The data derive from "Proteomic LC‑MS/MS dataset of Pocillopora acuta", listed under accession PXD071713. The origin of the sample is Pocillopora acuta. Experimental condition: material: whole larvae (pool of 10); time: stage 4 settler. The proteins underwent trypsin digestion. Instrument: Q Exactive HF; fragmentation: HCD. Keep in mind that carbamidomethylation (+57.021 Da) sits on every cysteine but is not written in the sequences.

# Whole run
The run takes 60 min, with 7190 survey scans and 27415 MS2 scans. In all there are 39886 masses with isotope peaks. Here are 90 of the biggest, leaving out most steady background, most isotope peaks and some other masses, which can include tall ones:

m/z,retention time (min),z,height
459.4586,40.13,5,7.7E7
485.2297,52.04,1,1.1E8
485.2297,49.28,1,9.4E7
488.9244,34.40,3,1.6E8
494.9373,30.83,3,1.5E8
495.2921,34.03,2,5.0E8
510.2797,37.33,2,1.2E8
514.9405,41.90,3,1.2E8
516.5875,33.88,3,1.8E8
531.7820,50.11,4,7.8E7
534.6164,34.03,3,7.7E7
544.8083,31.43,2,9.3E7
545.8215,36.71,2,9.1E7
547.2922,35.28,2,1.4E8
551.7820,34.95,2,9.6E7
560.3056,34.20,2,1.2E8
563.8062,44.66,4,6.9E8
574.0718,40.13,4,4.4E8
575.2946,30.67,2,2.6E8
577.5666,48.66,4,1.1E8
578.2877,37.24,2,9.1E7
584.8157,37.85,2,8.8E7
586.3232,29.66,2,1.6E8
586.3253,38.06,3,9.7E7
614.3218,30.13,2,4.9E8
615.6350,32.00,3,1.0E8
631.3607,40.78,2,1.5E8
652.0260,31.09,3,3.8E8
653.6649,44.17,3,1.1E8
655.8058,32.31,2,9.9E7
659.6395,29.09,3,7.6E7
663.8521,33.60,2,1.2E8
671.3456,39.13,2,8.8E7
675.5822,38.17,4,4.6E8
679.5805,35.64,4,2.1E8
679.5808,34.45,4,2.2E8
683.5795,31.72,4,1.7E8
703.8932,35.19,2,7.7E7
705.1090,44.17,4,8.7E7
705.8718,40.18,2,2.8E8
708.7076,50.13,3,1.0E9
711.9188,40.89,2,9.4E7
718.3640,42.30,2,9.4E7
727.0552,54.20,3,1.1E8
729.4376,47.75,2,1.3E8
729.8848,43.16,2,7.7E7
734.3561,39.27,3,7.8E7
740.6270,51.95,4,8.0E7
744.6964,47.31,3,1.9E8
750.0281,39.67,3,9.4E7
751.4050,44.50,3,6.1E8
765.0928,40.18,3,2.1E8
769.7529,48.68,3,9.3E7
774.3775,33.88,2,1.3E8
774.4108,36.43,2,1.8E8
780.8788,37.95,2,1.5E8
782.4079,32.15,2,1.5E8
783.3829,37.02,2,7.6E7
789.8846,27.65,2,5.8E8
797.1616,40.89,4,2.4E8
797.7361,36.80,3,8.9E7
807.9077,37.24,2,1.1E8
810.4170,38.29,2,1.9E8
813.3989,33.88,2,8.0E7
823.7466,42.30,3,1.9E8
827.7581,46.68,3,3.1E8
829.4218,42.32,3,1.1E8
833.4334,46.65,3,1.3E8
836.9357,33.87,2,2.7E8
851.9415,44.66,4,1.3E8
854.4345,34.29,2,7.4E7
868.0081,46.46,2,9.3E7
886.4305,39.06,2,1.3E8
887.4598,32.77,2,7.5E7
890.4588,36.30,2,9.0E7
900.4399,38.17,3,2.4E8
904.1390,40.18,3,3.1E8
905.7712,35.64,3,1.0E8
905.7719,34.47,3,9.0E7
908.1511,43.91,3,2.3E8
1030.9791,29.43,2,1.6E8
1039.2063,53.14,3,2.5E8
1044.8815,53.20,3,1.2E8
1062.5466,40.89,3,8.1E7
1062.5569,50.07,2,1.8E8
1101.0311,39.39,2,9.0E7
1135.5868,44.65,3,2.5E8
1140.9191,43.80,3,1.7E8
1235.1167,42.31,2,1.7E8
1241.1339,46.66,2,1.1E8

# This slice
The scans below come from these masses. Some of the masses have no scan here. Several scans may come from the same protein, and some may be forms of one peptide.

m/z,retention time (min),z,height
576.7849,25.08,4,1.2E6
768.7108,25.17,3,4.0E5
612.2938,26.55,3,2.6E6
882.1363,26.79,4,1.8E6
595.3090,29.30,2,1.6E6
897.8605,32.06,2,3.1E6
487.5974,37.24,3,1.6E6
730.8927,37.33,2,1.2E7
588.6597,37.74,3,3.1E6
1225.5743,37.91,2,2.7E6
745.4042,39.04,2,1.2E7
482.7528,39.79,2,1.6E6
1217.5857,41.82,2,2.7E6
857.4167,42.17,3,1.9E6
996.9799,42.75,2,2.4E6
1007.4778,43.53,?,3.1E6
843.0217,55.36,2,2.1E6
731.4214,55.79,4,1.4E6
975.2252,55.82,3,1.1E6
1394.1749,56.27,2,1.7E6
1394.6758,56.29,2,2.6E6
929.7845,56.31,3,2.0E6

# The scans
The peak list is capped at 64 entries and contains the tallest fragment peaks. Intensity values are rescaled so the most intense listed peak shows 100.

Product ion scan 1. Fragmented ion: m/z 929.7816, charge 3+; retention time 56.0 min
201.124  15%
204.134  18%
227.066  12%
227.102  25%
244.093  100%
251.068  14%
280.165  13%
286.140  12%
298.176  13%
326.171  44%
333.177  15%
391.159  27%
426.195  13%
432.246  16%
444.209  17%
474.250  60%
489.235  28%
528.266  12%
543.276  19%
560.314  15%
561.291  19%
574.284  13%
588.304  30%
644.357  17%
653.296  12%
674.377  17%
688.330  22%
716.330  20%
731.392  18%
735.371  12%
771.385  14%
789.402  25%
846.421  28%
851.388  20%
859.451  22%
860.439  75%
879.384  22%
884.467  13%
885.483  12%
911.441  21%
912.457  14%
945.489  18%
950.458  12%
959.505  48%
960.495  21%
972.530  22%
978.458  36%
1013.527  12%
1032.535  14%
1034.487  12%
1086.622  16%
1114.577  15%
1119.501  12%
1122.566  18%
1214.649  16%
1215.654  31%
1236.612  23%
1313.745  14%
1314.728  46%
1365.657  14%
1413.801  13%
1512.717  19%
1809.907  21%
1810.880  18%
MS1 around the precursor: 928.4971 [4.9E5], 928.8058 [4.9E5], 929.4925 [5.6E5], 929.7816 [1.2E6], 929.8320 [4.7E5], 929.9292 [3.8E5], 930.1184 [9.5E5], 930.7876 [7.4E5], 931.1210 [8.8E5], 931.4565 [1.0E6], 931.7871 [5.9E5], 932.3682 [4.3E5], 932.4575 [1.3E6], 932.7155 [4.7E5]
Ions assigned:
* 204.13 = y2
* 333.18 = y3
* 432.25 = y4
* 561.29 = y5
* 674.38 = y6
* 789.40 = y7
* 860.44 = y8
* 959.51 = y9
* 1122.57 = y10
* 1236.61 = y11
* 1365.66 = y12
* 1512.72 = y13
* 1809.91 = y16
* 244.09 = b2
* 391.16 = b3
* 716.33 = b6
* 879.38 = b7
* 978.46 = b8
* 543.28 = y5-H2O
* 771.39 = y7-H2O
* 227.07 = b2-NH3
* 688.33 = a6
* 950.46 = a8
* 201.12 = int TV
* 227.10 = int PE
* 280.17 = int VPT-H2O
* 286.14 = int VAD
* 298.18 = int VPT
* 326.17 = int PEV
* 489.24 = int PEVY
* 574.28 = int PTVFE
* 588.30 = int PEVYV
Assignment: DQFPEVYVPTVFENYVADIEVEGK
Confidence: near certain
Protein: Uncharacterized protein (PMEA_00005149, A0AAU9WH96, Pocillopora meandrina)
Likely also present: SAVDAVVEILQSGIPMAR (2+), giving b5 444.21, y4 474.25, y6 644.36, y7 731.39, y8 859.45, b9 884.47, y9 972.53

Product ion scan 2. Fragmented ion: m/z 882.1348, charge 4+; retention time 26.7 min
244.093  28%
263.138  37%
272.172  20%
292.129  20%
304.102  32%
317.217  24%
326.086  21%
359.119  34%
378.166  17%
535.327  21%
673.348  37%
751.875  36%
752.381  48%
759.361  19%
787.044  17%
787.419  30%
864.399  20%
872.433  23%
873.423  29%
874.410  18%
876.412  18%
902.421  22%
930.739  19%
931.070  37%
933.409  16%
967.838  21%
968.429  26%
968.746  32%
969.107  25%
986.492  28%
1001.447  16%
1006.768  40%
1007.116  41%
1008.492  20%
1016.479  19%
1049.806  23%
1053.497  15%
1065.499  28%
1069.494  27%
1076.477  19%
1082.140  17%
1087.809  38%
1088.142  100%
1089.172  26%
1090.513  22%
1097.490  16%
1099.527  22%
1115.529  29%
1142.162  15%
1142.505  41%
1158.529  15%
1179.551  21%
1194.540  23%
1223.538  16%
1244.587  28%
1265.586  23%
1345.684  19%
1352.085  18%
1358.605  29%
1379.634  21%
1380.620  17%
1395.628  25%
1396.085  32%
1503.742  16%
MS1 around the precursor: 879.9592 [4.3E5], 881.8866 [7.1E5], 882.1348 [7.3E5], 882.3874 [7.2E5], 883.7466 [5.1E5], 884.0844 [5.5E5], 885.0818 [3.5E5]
Ions assigned:
* 317.22 = y3
* 535.33 = y5
* 787.42 = y7
* 902.42 = y8
* 1065.50 = y9
* 1194.54 = y10
* 1265.59 = y11
* 1379.63 = y12
* 1158.53 = y19++
* 1352.09 = y22++
* 930.74 = y23+++
* 968.43 = y24+++
* 1006.77 = y25+++
* 1087.81 = y27+++
* 1142.16 = y28+++
* 263.14 = b2
* 378.17 = b3
* 359.12 = int DQD
* 931.07 = y23+++ iso1
* 1088.14 = y27+++ iso1
* 1142.51 = y28+++ iso1
Assignment: VYDQDLSEEEHFKEEEHNAEYDHDAFLGK selected as M+2
Confidence: likely
Lower-ranked matches: VYDQDLSEEEHFKEEEHN(deam)AEYDHDAFLGK selected as M+1 (long shot); VYDQ(deam)DLSEEEHFKEEEHNAEYDHDAFLGK selected as M+1 (long shot)
A deamidated peptide is hard to tell from a heavier isotope of the unmodified one.
Protein: Reticulocalbin-3 (pdam_00004487, A0A3M6V2D2, Pocillopora damicornis)

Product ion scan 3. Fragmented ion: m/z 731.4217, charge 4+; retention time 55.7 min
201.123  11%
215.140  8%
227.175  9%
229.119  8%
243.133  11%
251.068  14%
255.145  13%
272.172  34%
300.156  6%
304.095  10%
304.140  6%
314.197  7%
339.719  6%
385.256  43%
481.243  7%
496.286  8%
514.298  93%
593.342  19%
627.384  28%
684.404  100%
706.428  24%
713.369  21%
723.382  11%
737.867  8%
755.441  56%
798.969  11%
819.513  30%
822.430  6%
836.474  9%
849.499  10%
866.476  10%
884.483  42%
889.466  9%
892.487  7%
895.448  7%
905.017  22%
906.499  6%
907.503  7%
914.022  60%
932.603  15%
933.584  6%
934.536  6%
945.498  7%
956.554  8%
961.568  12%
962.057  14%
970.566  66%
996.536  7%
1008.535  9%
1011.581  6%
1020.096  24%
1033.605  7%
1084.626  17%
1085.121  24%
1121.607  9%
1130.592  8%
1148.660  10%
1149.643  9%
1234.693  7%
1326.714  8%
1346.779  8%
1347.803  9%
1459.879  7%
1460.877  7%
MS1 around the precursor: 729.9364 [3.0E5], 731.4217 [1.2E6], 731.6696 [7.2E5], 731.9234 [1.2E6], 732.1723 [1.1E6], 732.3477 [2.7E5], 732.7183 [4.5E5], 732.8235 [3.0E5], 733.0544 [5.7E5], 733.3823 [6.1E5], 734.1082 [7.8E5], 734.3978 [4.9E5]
Ions assigned:
* 272.17 = y2
* 385.26 = y3
* 514.30 = y4
* 627.38 = y5
* 314.20 = y5++
* 684.40 = y6
* 755.44 = y7
* 884.48 = y8
* 1326.71 = y12
* 227.18 = b2
* 593.34 = b5
* 706.43 = b6
* 819.51 = b7
* 932.60 = b8
* 1346.78 = b12
* 1459.88 = b13
* 798.97 = b14++
* 849.50 = b15++
* 914.02 = b16++
* 970.57 = b17++
* 1020.10 = b18++
* 1084.63 = b19++
* 1148.66 = b21++
* 255.15 = y2-NH3
* 496.29 = y4-H2O
* 866.48 = y8-H2O
* 723.38 = y13-H2O++
* 905.02 = b16-H2O++
* 961.57 = b17-H2O++
* 962.06 = b17-NH3++
* 1011.58 = b18-NH3++
* 201.12 = int VE-CO
* 215.14 = int LT
* 229.12 = int VE
* 243.13 = int LE
* 300.16 = int VEA
* 481.24 = int ELHT
* 1085.12 = b19++ iso1
* 1460.88 = b13 iso1
Assignment: LLTHQLLLTALELHTELVEAGLEIPR
Confidence: near certain
Protein: Uncharacterized protein (pdam_00015284, A0A3M6TNY5, Pocillopora damicornis)

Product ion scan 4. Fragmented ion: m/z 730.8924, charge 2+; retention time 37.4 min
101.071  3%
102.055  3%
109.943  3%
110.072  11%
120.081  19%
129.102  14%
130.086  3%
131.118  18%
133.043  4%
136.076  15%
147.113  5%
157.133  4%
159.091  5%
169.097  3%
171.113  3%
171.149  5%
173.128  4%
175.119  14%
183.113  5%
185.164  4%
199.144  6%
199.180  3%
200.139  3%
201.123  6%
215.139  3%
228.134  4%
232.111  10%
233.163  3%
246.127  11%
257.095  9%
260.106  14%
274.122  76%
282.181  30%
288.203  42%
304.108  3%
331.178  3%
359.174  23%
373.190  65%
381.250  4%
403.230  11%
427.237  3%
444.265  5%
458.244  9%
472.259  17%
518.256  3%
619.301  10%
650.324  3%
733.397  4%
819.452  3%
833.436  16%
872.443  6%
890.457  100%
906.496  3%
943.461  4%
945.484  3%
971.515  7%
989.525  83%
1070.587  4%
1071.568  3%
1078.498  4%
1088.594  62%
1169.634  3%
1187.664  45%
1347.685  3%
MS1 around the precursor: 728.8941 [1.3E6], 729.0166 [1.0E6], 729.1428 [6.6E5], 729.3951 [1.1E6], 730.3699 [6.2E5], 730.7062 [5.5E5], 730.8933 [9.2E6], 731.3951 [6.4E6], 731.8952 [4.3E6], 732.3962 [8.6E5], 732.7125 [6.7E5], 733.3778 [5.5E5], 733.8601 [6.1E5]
Ions assigned:
* 175.12 = y1
* 288.20 = y2
* 403.23 = y3
* 518.26 = y4
* 619.30 = y5
* 833.44 = y7
* 890.46 = y8
* 989.53 = y9
* 1088.59 = y10
* 1187.66 = y11
* 1347.69 = y12
* 274.12 = b2
* 373.19 = b3
* 472.26 = b4
* 872.44 = y8-H2O
* 971.52 = y9-H2O
* 1070.59 = y10-H2O
* 1071.57 = y10-NH3
* 246.13 = a2
* 444.27 = a4
* 171.15 = int VV-CO
* 199.14 = int VV
* 215.14 = int TI
* 232.11 = int CV-CO
* 260.11 = int CV
* 359.17 = int CVV
* 458.24 = int CVVV
* 133.04 = immonium C(cam)
Assignment: ICVVVGTITDDLR
Confidence: near certain
Protein: Large ribosomal subunit protein uL15/eL18 domain-containing protein (pdam_00009001, A0A3M6T5S7, Pocillopora damicornis)

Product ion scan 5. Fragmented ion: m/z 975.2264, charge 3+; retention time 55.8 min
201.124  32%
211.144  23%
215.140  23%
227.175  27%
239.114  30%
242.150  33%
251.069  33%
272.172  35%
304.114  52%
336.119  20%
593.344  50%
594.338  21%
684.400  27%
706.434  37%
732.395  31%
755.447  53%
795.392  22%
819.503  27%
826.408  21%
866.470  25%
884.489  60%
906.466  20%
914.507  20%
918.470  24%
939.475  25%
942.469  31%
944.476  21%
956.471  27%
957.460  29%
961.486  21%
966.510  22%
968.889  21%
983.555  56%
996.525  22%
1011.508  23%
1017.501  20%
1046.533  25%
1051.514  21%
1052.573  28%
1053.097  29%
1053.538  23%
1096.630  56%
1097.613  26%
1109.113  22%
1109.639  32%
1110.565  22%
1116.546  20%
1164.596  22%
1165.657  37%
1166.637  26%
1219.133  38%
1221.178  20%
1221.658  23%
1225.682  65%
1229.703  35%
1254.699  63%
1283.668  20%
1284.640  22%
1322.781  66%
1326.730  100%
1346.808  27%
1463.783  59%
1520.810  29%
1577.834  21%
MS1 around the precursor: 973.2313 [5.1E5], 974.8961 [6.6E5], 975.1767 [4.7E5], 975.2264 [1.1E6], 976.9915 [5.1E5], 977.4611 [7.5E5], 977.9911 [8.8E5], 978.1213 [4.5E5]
Ions assigned:
* 272.17 = y2
* 684.40 = y6
* 755.45 = y7
* 884.49 = y8
* 983.56 = y9
* 1096.63 = y10
* 1225.68 = y11
* 1326.73 = y12
* 1463.78 = y13
* 732.40 = y13++
* 1052.57 = y19++
* 1109.11 = y20++
* 1165.66 = y21++
* 1229.70 = y22++
* 227.18 = b2
* 593.34 = b5
* 706.43 = b6
* 819.50 = b7
* 1346.81 = b12
* 866.47 = y8-H2O
* 966.51 = y9-NH3
* 1221.18 = y22-NH3++
* 968.89 = precursor-H2O+++
* 211.14 = int IP
* 215.14 = int LT
* 239.11 = int TH
* 242.15 = int QL
Assignment: LLTHQLLLTALELHTELVEAGLEIPR selected as M+1
Confidence: near certain
Protein: Uncharacterized protein (pdam_00015284, A0A3M6TNY5, Pocillopora damicornis)

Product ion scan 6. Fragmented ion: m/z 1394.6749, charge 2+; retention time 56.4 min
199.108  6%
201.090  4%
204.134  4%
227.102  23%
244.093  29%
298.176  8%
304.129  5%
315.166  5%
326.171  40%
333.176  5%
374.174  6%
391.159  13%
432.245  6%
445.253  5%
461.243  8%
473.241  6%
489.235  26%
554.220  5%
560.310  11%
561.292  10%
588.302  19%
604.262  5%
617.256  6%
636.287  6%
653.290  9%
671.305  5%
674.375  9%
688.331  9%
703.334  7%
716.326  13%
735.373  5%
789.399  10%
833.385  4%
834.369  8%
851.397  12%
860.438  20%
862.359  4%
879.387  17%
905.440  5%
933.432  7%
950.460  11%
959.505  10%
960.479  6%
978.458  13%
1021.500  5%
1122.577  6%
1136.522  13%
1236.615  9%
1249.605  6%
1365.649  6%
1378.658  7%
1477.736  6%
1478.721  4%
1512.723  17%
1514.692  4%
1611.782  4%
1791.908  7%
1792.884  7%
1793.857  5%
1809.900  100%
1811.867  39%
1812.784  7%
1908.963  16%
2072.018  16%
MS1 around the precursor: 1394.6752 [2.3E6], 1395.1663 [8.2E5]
Ions assigned:
* 204.13 = y2
* 333.18 = y3
* 432.25 = y4
* 561.29 = y5
* 674.38 = y6
* 789.40 = y7
* 860.44 = y8
* 959.51 = y9
* 1122.58 = y10
* 1236.62 = y11
* 1365.65 = y12
* 1512.72 = y13
* 1611.78 = y14
* 1809.90 = y16
* 905.44 = y16++
* 1908.96 = y17
* 2072.02 = y18
* 244.09 = b2
* 391.16 = b3
* 617.26 = b5
* 716.33 = b6
* 879.39 = b7
* 978.46 = b8
* 315.17 = y3-H2O
* 1791.91 = y16-H2O
* 1792.88 = y16-NH3
* 862.36 = b7-NH3
* 688.33 = a6
* 851.40 = a7
* 950.46 = a8
* 199.11 = int PT
* 227.10 = int PE
* 298.18 = int VPT
* 326.17 = int PEV
* 374.17 = int FPE
* 473.24 = int FPEV
* 489.24 = int PEVY
* 588.30 = int PEVYV
Assignment: DQFPEVYVPTVFENYVADIEVEGK selected as M+1
Confidence: near certain
Protein: Uncharacterized protein (PMEA_00005149, A0AAU9WH96, Pocillopora meandrina)

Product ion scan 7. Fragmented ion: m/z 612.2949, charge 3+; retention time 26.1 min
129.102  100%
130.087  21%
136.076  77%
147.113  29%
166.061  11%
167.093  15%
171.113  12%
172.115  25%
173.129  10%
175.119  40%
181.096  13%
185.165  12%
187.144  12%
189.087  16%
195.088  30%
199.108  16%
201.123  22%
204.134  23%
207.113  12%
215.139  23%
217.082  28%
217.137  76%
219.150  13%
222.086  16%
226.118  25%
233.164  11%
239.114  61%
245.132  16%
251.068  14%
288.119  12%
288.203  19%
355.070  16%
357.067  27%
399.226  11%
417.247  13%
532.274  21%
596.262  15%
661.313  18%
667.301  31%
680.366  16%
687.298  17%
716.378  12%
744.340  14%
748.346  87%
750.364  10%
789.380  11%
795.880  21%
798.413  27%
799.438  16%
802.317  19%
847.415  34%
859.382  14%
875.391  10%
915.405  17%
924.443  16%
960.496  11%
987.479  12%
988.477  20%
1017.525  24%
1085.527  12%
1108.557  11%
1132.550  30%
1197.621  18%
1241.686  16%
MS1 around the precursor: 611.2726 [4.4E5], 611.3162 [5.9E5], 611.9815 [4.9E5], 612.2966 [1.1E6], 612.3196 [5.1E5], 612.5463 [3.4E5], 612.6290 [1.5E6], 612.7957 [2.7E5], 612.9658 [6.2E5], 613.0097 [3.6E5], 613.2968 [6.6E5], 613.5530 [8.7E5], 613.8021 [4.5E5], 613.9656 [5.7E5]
Ions assigned:
* 175.12 = y1
* 288.20 = y2
* 417.25 = y3
* 532.27 = y4
* 661.31 = y5
* 748.35 = y6
* 847.42 = y7
* 960.50 = y8
* 1017.53 = y9
* 1132.55 = y10
* 795.88 = y14++
* 245.13 = b2
* 875.39 = b8
* 988.48 = b9
* 217.14 = a2
Assignment: MIDTNKDGLVSEDELR
Confidence: very likely
Protein: Reticulocalbin-3 (pdam_00005842, A0A3M6U6K9, Pocillopora damicornis)

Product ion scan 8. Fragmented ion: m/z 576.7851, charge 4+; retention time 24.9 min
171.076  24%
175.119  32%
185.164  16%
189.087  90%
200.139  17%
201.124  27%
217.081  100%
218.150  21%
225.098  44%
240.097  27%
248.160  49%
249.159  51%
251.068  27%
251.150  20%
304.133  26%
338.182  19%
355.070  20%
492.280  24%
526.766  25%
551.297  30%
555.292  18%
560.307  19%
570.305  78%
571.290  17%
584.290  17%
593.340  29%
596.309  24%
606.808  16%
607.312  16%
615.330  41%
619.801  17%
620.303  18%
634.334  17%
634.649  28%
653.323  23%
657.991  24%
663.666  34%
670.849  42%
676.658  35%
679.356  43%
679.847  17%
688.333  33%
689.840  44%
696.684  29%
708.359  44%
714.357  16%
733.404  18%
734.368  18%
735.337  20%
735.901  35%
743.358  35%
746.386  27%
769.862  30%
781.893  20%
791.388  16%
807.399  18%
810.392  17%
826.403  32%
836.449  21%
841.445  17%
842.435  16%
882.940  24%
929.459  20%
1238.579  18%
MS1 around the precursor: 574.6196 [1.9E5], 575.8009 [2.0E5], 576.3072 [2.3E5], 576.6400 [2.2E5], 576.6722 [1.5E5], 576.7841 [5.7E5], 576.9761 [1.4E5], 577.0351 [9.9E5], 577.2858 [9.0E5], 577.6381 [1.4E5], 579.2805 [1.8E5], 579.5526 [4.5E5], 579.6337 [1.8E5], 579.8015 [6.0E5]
Ions assigned:
* 248.16 = y2
* 492.28 = y4
* 593.34 = y5
* 708.36 = y6
* 836.45 = y7
* 526.77 = y9++
* 584.29 = y10++
* 1238.58 = y11
* 619.80 = y11++
* 688.33 = y12++
* 769.86 = y13++
* 826.40 = y14++
* 882.94 = y15++
* 634.65 = y16+++
* 663.67 = y17+++
* 696.68 = y18+++
* 217.08 = b2
* 653.32 = b6
* 929.46 = b8
* 189.09 = a2
* 338.18 = int SHL
* 620.30 = y11++ iso1
Assignment: SEVSHLIYHADTDKDTMLTK
Confidence: near certain
Protein: Reticulocalbin-3 (pdam_00004487, A0A3M6V2D2, Pocillopora damicornis)

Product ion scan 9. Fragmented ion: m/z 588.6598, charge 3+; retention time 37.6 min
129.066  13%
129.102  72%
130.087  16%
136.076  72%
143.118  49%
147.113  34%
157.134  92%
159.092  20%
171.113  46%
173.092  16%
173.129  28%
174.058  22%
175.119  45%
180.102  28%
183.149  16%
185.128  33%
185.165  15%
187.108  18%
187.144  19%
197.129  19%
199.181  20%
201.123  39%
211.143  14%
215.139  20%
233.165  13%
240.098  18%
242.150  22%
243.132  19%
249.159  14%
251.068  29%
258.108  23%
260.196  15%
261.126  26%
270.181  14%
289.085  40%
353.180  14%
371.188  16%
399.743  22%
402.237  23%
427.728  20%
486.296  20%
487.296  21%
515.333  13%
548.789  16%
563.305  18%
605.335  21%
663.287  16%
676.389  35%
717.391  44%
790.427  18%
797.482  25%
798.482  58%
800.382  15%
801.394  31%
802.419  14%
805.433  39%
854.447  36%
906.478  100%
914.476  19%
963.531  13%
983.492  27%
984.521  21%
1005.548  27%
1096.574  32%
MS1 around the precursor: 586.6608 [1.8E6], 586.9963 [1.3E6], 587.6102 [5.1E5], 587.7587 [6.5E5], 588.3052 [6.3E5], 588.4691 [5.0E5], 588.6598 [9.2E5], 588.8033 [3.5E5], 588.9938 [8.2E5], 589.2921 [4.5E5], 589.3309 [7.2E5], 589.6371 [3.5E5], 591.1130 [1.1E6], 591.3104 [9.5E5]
Ions assigned:
* 175.12 = y1
* 515.33 = y4
* 717.39 = y6
* 854.45 = y7
* 427.73 = y7++
* 983.49 = y8
* 1096.57 = y9
* 548.79 = y9++
* 605.34 = y10++
* 790.43 = y13++
* 185.13 = b2
* 157.13 = a2
Assignment: AIEQIILEHSDILNR
Confidence: near certain
Protein: PWI domain-containing protein (pdam_00022559, A0A3M6V1S2, Pocillopora damicornis)

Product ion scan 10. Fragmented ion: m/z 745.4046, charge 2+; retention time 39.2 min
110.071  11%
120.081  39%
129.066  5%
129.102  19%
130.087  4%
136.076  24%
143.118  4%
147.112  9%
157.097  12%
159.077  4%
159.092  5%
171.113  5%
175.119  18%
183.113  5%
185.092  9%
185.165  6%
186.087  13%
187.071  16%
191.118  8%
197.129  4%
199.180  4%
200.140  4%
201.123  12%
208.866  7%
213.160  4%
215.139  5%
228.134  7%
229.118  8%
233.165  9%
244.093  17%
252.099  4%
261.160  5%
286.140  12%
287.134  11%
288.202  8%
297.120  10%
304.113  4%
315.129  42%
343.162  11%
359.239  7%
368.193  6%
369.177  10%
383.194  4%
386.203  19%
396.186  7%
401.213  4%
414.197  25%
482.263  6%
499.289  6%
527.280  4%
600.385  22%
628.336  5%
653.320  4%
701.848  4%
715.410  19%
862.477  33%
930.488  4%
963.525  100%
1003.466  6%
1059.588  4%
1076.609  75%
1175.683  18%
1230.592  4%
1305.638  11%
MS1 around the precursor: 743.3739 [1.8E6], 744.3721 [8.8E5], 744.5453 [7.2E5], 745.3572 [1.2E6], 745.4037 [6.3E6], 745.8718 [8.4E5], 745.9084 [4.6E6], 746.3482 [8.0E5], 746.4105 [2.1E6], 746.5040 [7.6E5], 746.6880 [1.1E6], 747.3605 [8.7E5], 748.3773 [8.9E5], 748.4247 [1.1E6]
Ions assigned:
* 175.12 = y1
* 288.20 = y2
* 359.24 = y3
* 600.39 = y5
* 715.41 = y6
* 862.48 = y7
* 963.53 = y8
* 482.26 = y8++
* 1076.61 = y9
* 1175.68 = y10
* 129.07 = b2
* 186.09 = b3
* 315.13 = b4
* 414.20 = b5
* 527.28 = b6
* 628.34 = b7
* 1059.59 = y9-NH3
* 297.12 = b4-H2O
* 396.19 = b5-H2O
* 287.13 = a4
* 386.20 = a5
* 499.29 = a6
* 159.08 = int GE-CO
* 185.17 = int VI-CO
* 187.07 = int GE
* 197.13 = int IT-H2O
* 201.12 = int EV-CO
* 213.16 = int VI
* 215.14 = int IT
* 229.12 = int EV
* 244.09 = int DQ
* 286.14 = int GEV
* 343.16 = int GGEV
* 120.08 = immonium F
Assignment: AGGEVITFDQLALR
Confidence: near certain
Protein: Large ribosomal subunit protein uL15/eL18 domain-containing protein (pdam_00009001, A0A3M6T5S7, Pocillopora damicornis)

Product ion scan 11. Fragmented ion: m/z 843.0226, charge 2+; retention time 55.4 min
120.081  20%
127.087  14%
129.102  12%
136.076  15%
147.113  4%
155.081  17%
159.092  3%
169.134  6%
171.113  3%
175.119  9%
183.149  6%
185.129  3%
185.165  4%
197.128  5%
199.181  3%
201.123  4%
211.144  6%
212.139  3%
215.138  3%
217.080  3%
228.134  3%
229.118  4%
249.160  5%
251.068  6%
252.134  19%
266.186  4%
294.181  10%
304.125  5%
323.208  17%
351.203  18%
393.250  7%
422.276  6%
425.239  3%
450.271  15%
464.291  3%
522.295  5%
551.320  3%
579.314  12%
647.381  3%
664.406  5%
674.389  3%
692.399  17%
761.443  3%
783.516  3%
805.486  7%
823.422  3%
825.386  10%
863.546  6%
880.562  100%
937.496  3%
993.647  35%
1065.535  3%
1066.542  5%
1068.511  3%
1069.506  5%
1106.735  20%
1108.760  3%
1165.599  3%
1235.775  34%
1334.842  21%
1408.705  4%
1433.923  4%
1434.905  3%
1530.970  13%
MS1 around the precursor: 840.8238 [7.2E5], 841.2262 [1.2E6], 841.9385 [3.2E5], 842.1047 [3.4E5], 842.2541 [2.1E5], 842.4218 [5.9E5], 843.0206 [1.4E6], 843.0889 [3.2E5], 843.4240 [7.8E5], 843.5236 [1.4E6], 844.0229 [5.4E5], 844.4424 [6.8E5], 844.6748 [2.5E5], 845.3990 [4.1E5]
Ions assigned: -
Assignment: no peptide assigned

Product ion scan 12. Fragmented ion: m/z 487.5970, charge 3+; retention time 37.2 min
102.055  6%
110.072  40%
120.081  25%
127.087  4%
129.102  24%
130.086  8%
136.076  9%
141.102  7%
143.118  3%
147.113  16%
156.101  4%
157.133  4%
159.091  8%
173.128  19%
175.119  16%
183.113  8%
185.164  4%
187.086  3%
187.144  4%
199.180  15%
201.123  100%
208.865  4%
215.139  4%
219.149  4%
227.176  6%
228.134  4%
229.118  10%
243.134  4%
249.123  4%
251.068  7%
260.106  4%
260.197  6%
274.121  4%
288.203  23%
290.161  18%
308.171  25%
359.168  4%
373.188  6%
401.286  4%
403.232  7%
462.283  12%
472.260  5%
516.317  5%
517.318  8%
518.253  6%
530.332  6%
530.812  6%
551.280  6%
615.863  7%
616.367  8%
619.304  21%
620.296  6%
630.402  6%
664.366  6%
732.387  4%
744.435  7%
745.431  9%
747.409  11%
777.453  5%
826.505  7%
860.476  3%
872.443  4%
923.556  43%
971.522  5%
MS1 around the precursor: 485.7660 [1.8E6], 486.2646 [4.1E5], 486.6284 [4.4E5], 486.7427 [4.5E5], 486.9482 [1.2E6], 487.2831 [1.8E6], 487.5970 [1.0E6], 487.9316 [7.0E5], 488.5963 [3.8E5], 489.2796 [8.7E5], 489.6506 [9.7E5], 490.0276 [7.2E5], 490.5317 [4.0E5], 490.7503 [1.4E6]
The same neutral mass as scan 4, in a different charge state and at about the same time. The peaks in common include scan 4's b2, b3, b4, y1, y2, y3, y4 and y5.
Ions assigned:
* 175.12 = y1
* 288.20 = y2
* 403.23 = y3
* 518.25 = y4
* 619.30 = y5
* 732.39 = y6
* 274.12 = b2
* 373.19 = b3
* 472.26 = b4
* 872.44 = y8-H2O
* 971.52 = y9-H2O
Assignment: ICVVVGTITDDLR
Confidence: very likely
Protein: Large ribosomal subunit protein uL15/eL18 domain-containing protein (pdam_00009001, A0A3M6T5S7, Pocillopora damicornis)

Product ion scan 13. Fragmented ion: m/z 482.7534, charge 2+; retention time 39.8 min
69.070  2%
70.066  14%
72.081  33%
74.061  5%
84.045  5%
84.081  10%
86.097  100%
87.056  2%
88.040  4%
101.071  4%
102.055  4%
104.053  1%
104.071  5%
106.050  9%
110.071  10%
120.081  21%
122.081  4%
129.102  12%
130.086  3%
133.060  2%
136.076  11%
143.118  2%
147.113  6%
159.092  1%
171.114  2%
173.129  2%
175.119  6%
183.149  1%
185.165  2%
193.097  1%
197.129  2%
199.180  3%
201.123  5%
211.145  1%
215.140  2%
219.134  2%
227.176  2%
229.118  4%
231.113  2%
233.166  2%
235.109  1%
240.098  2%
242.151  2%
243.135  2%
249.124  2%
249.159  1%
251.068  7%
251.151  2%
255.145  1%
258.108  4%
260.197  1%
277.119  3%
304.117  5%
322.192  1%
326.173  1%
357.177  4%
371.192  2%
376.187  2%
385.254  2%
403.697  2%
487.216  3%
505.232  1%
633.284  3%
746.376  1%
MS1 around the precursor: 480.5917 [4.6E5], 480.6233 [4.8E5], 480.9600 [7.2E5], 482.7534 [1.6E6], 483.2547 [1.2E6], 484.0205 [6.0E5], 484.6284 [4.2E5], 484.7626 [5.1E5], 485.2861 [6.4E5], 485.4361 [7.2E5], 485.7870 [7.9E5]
Ions assigned:
* 106.05 = y1
* 219.13 = y2
* 277.12 = b2
* 376.19 = b3
* 505.23 = b4
* 633.28 = b5
* 746.38 = b6
* 88.04 = y1-H2O
* 201.12 = y2-H2O
* 487.22 = b4-H2O
* 102.06 = a1
* 249.12 = a2
* 199.18 = int LL-CO
* 227.18 = int LL
* 229.12 = int VE
* 240.10 = int EQ-H2O
* 242.15 = int QL
* 258.11 = int EQ
* 357.18 = int VEQ
* 371.19 = int EQL
* 72.08 = immonium V
* 84.05 = immonium E-H2O
* 86.10 = immonium L/I
* 101.07 = immonium Q
* 120.08 = immonium F
Assignment: EFVEQLLS
Confidence: near certain
Protein: Thioredoxin domain-containing protein (pdam_00010515, A0A3M6V5A2, Pocillopora damicornis)

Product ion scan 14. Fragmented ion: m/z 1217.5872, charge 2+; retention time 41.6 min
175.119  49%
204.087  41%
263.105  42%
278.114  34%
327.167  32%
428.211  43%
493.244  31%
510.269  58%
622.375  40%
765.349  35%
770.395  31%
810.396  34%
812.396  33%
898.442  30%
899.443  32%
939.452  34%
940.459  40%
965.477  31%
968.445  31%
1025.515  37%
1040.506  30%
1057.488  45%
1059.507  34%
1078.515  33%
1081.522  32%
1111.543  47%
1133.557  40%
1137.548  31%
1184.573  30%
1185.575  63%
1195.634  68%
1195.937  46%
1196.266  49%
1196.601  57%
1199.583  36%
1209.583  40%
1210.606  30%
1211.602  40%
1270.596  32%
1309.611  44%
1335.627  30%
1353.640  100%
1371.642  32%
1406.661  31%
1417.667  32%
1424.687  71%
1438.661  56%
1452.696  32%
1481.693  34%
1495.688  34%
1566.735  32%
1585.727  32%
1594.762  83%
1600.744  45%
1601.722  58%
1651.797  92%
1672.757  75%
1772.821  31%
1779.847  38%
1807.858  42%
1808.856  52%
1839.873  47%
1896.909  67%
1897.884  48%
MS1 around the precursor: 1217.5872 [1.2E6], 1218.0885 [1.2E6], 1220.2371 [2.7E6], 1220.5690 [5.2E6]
Ions assigned:
* 1133.56 = y12
* 1353.64 = y14
* 1424.69 = y15
* 1839.87 = y20
* 1896.91 = y21
* 1081.52 = b12
* 1438.66 = b15
* 1495.69 = b16
* 1594.76 = b17
* 1651.80 = b18
* 1807.86 = b20
* 1335.63 = y14-H2O
* 1406.66 = y15-H2O
* 765.35 = b8-H2O
* 278.11 = int GYG
* 1808.86 = b20 iso1
Assignment: LGYGFGGMGGLAGYHGVGGVTGTSVY
Confidence: very likely
Protein: Uncharacterized protein (pdam_00011479, A0A3M6TUS3, Pocillopora damicornis)

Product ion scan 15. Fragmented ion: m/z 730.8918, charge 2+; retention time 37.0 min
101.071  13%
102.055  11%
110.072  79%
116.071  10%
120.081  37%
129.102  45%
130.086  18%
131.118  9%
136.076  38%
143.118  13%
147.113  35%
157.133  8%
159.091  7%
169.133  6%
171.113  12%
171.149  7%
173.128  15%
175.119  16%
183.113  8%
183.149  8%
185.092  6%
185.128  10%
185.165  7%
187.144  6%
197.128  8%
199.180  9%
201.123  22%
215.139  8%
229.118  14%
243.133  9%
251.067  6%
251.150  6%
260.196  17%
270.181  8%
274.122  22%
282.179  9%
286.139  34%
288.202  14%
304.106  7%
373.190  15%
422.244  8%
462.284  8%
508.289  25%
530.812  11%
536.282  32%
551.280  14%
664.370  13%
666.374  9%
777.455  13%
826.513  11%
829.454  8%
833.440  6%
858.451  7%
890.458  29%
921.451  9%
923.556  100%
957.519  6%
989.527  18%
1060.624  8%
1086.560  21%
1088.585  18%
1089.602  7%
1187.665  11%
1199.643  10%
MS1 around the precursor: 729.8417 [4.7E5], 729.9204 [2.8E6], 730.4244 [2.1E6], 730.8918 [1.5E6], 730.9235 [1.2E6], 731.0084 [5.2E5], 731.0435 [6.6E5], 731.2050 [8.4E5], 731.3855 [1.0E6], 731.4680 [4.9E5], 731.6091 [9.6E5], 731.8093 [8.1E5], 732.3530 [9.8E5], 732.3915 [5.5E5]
Same neutral mass as scan 12, in a different charge state and at about the same time. Shared peaks include scan 12's b2, b3, y1 and y2.
Ions assigned:
* 175.12 = y1
* 288.20 = y2
* 833.44 = y7
* 890.46 = y8
* 989.53 = y9
* 1088.59 = y10
* 1187.67 = y11
* 274.12 = b2
* 373.19 = b3
* 536.28 = y10-NH3++
Assignment: ICVVVGTITDDLR
Confidence: near certain
Protein: Large ribosomal subunit protein uL15/eL18 domain-containing protein (pdam_00009001, A0A3M6T5S7, Pocillopora damicornis)

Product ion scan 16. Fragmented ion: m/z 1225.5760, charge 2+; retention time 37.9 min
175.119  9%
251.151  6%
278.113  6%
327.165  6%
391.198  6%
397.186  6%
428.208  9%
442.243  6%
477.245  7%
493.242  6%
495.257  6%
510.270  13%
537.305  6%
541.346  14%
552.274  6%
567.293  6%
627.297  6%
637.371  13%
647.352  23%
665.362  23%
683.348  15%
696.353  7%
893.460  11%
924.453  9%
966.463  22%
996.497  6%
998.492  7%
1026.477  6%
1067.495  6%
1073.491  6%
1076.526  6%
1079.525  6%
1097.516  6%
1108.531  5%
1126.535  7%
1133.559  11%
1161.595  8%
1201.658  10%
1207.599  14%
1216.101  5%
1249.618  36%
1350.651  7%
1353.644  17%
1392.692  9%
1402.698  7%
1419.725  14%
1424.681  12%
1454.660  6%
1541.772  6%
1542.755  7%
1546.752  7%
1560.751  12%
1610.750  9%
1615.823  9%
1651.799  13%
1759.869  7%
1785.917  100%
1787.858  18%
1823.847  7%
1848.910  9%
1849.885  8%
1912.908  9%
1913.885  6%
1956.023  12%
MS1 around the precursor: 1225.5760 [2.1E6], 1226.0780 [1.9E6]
Against scan 14, this peptide measures about 15.98 Da heavier. The peaks in common include that scan's y12, y14 and y15. Shifted by that mass: that scan's b12 to 1097.52, b15 to 1454.66, b17 to 1610.75, b20 to 1823.85, y21 to 1912.91.
Ions assigned:
* 627.30 = y6
* 996.50 = y11
* 1133.56 = y12
* 1353.64 = y14
* 1424.68 = y15
* 1651.80 = y18
* 1912.91 = y21
* 391.20 = b4
* 1026.48 = b11
* 1097.52 = b12
* 1454.66 = b15
* 1610.75 = b17
* 1823.85 = b20
* 1546.75 = b17-CH4SO
Assignment: LGYGFGGM(ox)GGLAGYHGVGGVTGTSVY
Confidence: very likely
Protein: Uncharacterized protein (pdam_00011479, A0A3M6TUS3, Pocillopora damicornis)

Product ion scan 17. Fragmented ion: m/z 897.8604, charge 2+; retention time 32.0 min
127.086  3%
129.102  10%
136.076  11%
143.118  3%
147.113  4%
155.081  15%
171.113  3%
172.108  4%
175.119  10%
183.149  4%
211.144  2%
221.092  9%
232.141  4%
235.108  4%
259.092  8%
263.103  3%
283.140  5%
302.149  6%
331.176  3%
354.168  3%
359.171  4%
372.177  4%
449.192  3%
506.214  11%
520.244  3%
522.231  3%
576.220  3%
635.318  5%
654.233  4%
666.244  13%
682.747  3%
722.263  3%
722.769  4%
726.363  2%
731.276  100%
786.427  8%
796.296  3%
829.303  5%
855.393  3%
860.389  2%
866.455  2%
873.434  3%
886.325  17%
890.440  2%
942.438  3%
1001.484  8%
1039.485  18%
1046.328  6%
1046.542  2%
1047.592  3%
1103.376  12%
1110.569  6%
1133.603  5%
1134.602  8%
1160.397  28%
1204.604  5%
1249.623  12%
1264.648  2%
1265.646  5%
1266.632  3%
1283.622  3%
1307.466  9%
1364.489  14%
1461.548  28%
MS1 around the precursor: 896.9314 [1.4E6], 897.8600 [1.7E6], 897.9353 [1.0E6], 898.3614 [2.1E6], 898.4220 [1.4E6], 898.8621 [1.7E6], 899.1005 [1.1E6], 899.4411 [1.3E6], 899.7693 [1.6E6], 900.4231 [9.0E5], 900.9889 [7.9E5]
Ions assigned:
* 175.12 = y1
* 232.14 = y2
* 449.19 = y4
* 506.21 = y5
* 666.24 = y6
* 829.30 = y7
* 886.33 = y8
* 1103.38 = y10
* 1160.40 = y11
* 1307.47 = y12
* 654.23 = y12++
* 1364.49 = y13
* 682.75 = y13++
* 1461.55 = y14
* 731.28 = y14++
* 221.09 = b2
* 635.32 = b6
* 722.77 = y14-NH3++
* 127.09 = int PG-CO
* 143.12 = int GI-CO
* 155.08 = int PG
* 171.11 = int GI
* 183.15 = int IP-CO
* 211.14 = int IP
* 302.15 = int PGF
* 359.17 = int PGFG
* 576.22 = int PGFGGC
* 136.08 = immonium Y
Assignment: YGIPGFGGCGYCGGCGR
Confidence: near certain
Protein: Uncharacterized protein (pdam_00011479, A0A3M6TUS3, Pocillopora damicornis)

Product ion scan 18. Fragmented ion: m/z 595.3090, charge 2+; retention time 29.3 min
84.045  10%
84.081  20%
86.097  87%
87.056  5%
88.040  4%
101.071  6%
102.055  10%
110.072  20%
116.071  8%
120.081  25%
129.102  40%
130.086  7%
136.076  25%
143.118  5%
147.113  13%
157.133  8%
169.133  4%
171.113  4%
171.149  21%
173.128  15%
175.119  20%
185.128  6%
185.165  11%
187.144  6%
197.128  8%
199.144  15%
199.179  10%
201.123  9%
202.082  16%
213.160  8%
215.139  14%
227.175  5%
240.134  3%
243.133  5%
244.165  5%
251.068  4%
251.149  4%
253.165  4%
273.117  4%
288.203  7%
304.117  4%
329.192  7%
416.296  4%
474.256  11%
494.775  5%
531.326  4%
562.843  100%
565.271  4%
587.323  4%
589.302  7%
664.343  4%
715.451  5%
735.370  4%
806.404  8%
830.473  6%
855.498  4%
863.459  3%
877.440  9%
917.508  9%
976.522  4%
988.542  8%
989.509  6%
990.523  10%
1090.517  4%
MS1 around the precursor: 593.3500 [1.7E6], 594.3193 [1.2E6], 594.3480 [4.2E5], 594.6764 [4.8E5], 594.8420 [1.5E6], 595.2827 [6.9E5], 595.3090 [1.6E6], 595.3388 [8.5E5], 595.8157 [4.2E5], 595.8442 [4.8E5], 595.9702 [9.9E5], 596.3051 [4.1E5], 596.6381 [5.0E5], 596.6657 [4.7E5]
Ions assigned: -
Assignment: no reliable match

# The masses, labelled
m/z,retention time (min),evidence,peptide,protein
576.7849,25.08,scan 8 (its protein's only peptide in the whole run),SEVSHLIYHADTDKDTMLTK,Reticulocalbin-3 (A0A3M6V2D2) (rests on one peptide)
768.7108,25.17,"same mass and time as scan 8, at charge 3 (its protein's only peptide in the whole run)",SEVSHLIYHADTDKDTMLTK,Reticulocalbin-3 (A0A3M6V2D2) (rests on one peptide)
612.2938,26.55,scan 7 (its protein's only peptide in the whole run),MIDTNKDGLVSEDELR,Reticulocalbin-3 (A0A3M6U6K9) (rests on one peptide)
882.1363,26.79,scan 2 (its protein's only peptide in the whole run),VYDQDLSEEEHFKEEEHNAEYDHDAFLGK selected as M+2 (uncertain),Reticulocalbin-3 (A0A3M6V2D2) (rests on one peptide)
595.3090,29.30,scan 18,unlabelled,-
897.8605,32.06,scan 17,YGIPGFGGCGYCGGCGR,Uncharacterized protein (A0A3M6TUS3)
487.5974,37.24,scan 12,ICVVVGTITDDLR,Large ribosomal subunit protein uL15/eL18 domain-containing protein (A0A3M6T5S7)
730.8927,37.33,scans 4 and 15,ICVVVGTITDDLR,Large ribosomal subunit protein uL15/eL18 domain-containing protein (A0A3M6T5S7)
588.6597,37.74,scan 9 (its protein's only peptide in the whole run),AIEQIILEHSDILNR,PWI domain-containing protein (A0A3M6V1S2) (rests on one peptide)
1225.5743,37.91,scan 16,LGYGFGGM(ox)GGLAGYHGVGGVTGTSVY,Uncharacterized protein (A0A3M6TUS3)
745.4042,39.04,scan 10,AGGEVITFDQLALR,Large ribosomal subunit protein uL15/eL18 domain-containing protein (A0A3M6T5S7)
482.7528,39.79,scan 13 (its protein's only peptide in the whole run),EFVEQLLS,Thioredoxin domain-containing protein (A0A3M6V5A2) (rests on one peptide)
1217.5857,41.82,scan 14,LGYGFGGMGGLAGYHGVGGVTGTSVY,Uncharacterized protein (A0A3M6TUS3)
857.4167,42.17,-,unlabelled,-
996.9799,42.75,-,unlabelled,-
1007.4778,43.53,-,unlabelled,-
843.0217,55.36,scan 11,unlabelled,-
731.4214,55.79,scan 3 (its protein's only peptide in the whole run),LLTHQLLLTALELHTELVEAGLEIPR,Uncharacterized protein (A0A3M6TNY5) (rests on one peptide)
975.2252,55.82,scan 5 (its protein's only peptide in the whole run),LLTHQLLLTALELHTELVEAGLEIPR selected as M+1,Uncharacterized protein (A0A3M6TNY5) (rests on one peptide)
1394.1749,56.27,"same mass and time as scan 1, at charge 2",DQFPEVYVPTVFENYVADIEVEGK,Uncharacterized protein (A0AAU9WH96)
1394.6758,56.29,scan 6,DQFPEVYVPTVFENYVADIEVEGK selected as M+1,Uncharacterized protein (A0AAU9WH96)
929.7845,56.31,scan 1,DQFPEVYVPTVFENYVADIEVEGK,Uncharacterized protein (A0AAU9WH96)

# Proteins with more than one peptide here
- Scans 2 and 8: 2 peptides of Reticulocalbin-3 (pdam_00004487, A0A3M6V2D2, Pocillopora damicornis). These scans cover residues 32-60 and 570-589 of its 617 residues.
- Scans 4, 10, 12 and 15: 2 peptides of Large ribosomal subunit protein uL15/eL18 domain-containing protein (pdam_00009001, A0A3M6T5S7, Pocillopora damicornis). These scans cover residues 80-92 and 117-130 of its 189 residues.
- Scans 14, 16 and 17: 2 peptides of Uncharacterized protein (pdam_00011479, A0A3M6TUS3, Pocillopora damicornis). These scans cover residues 1039-1055 and 1172-1197 of its 1380 residues.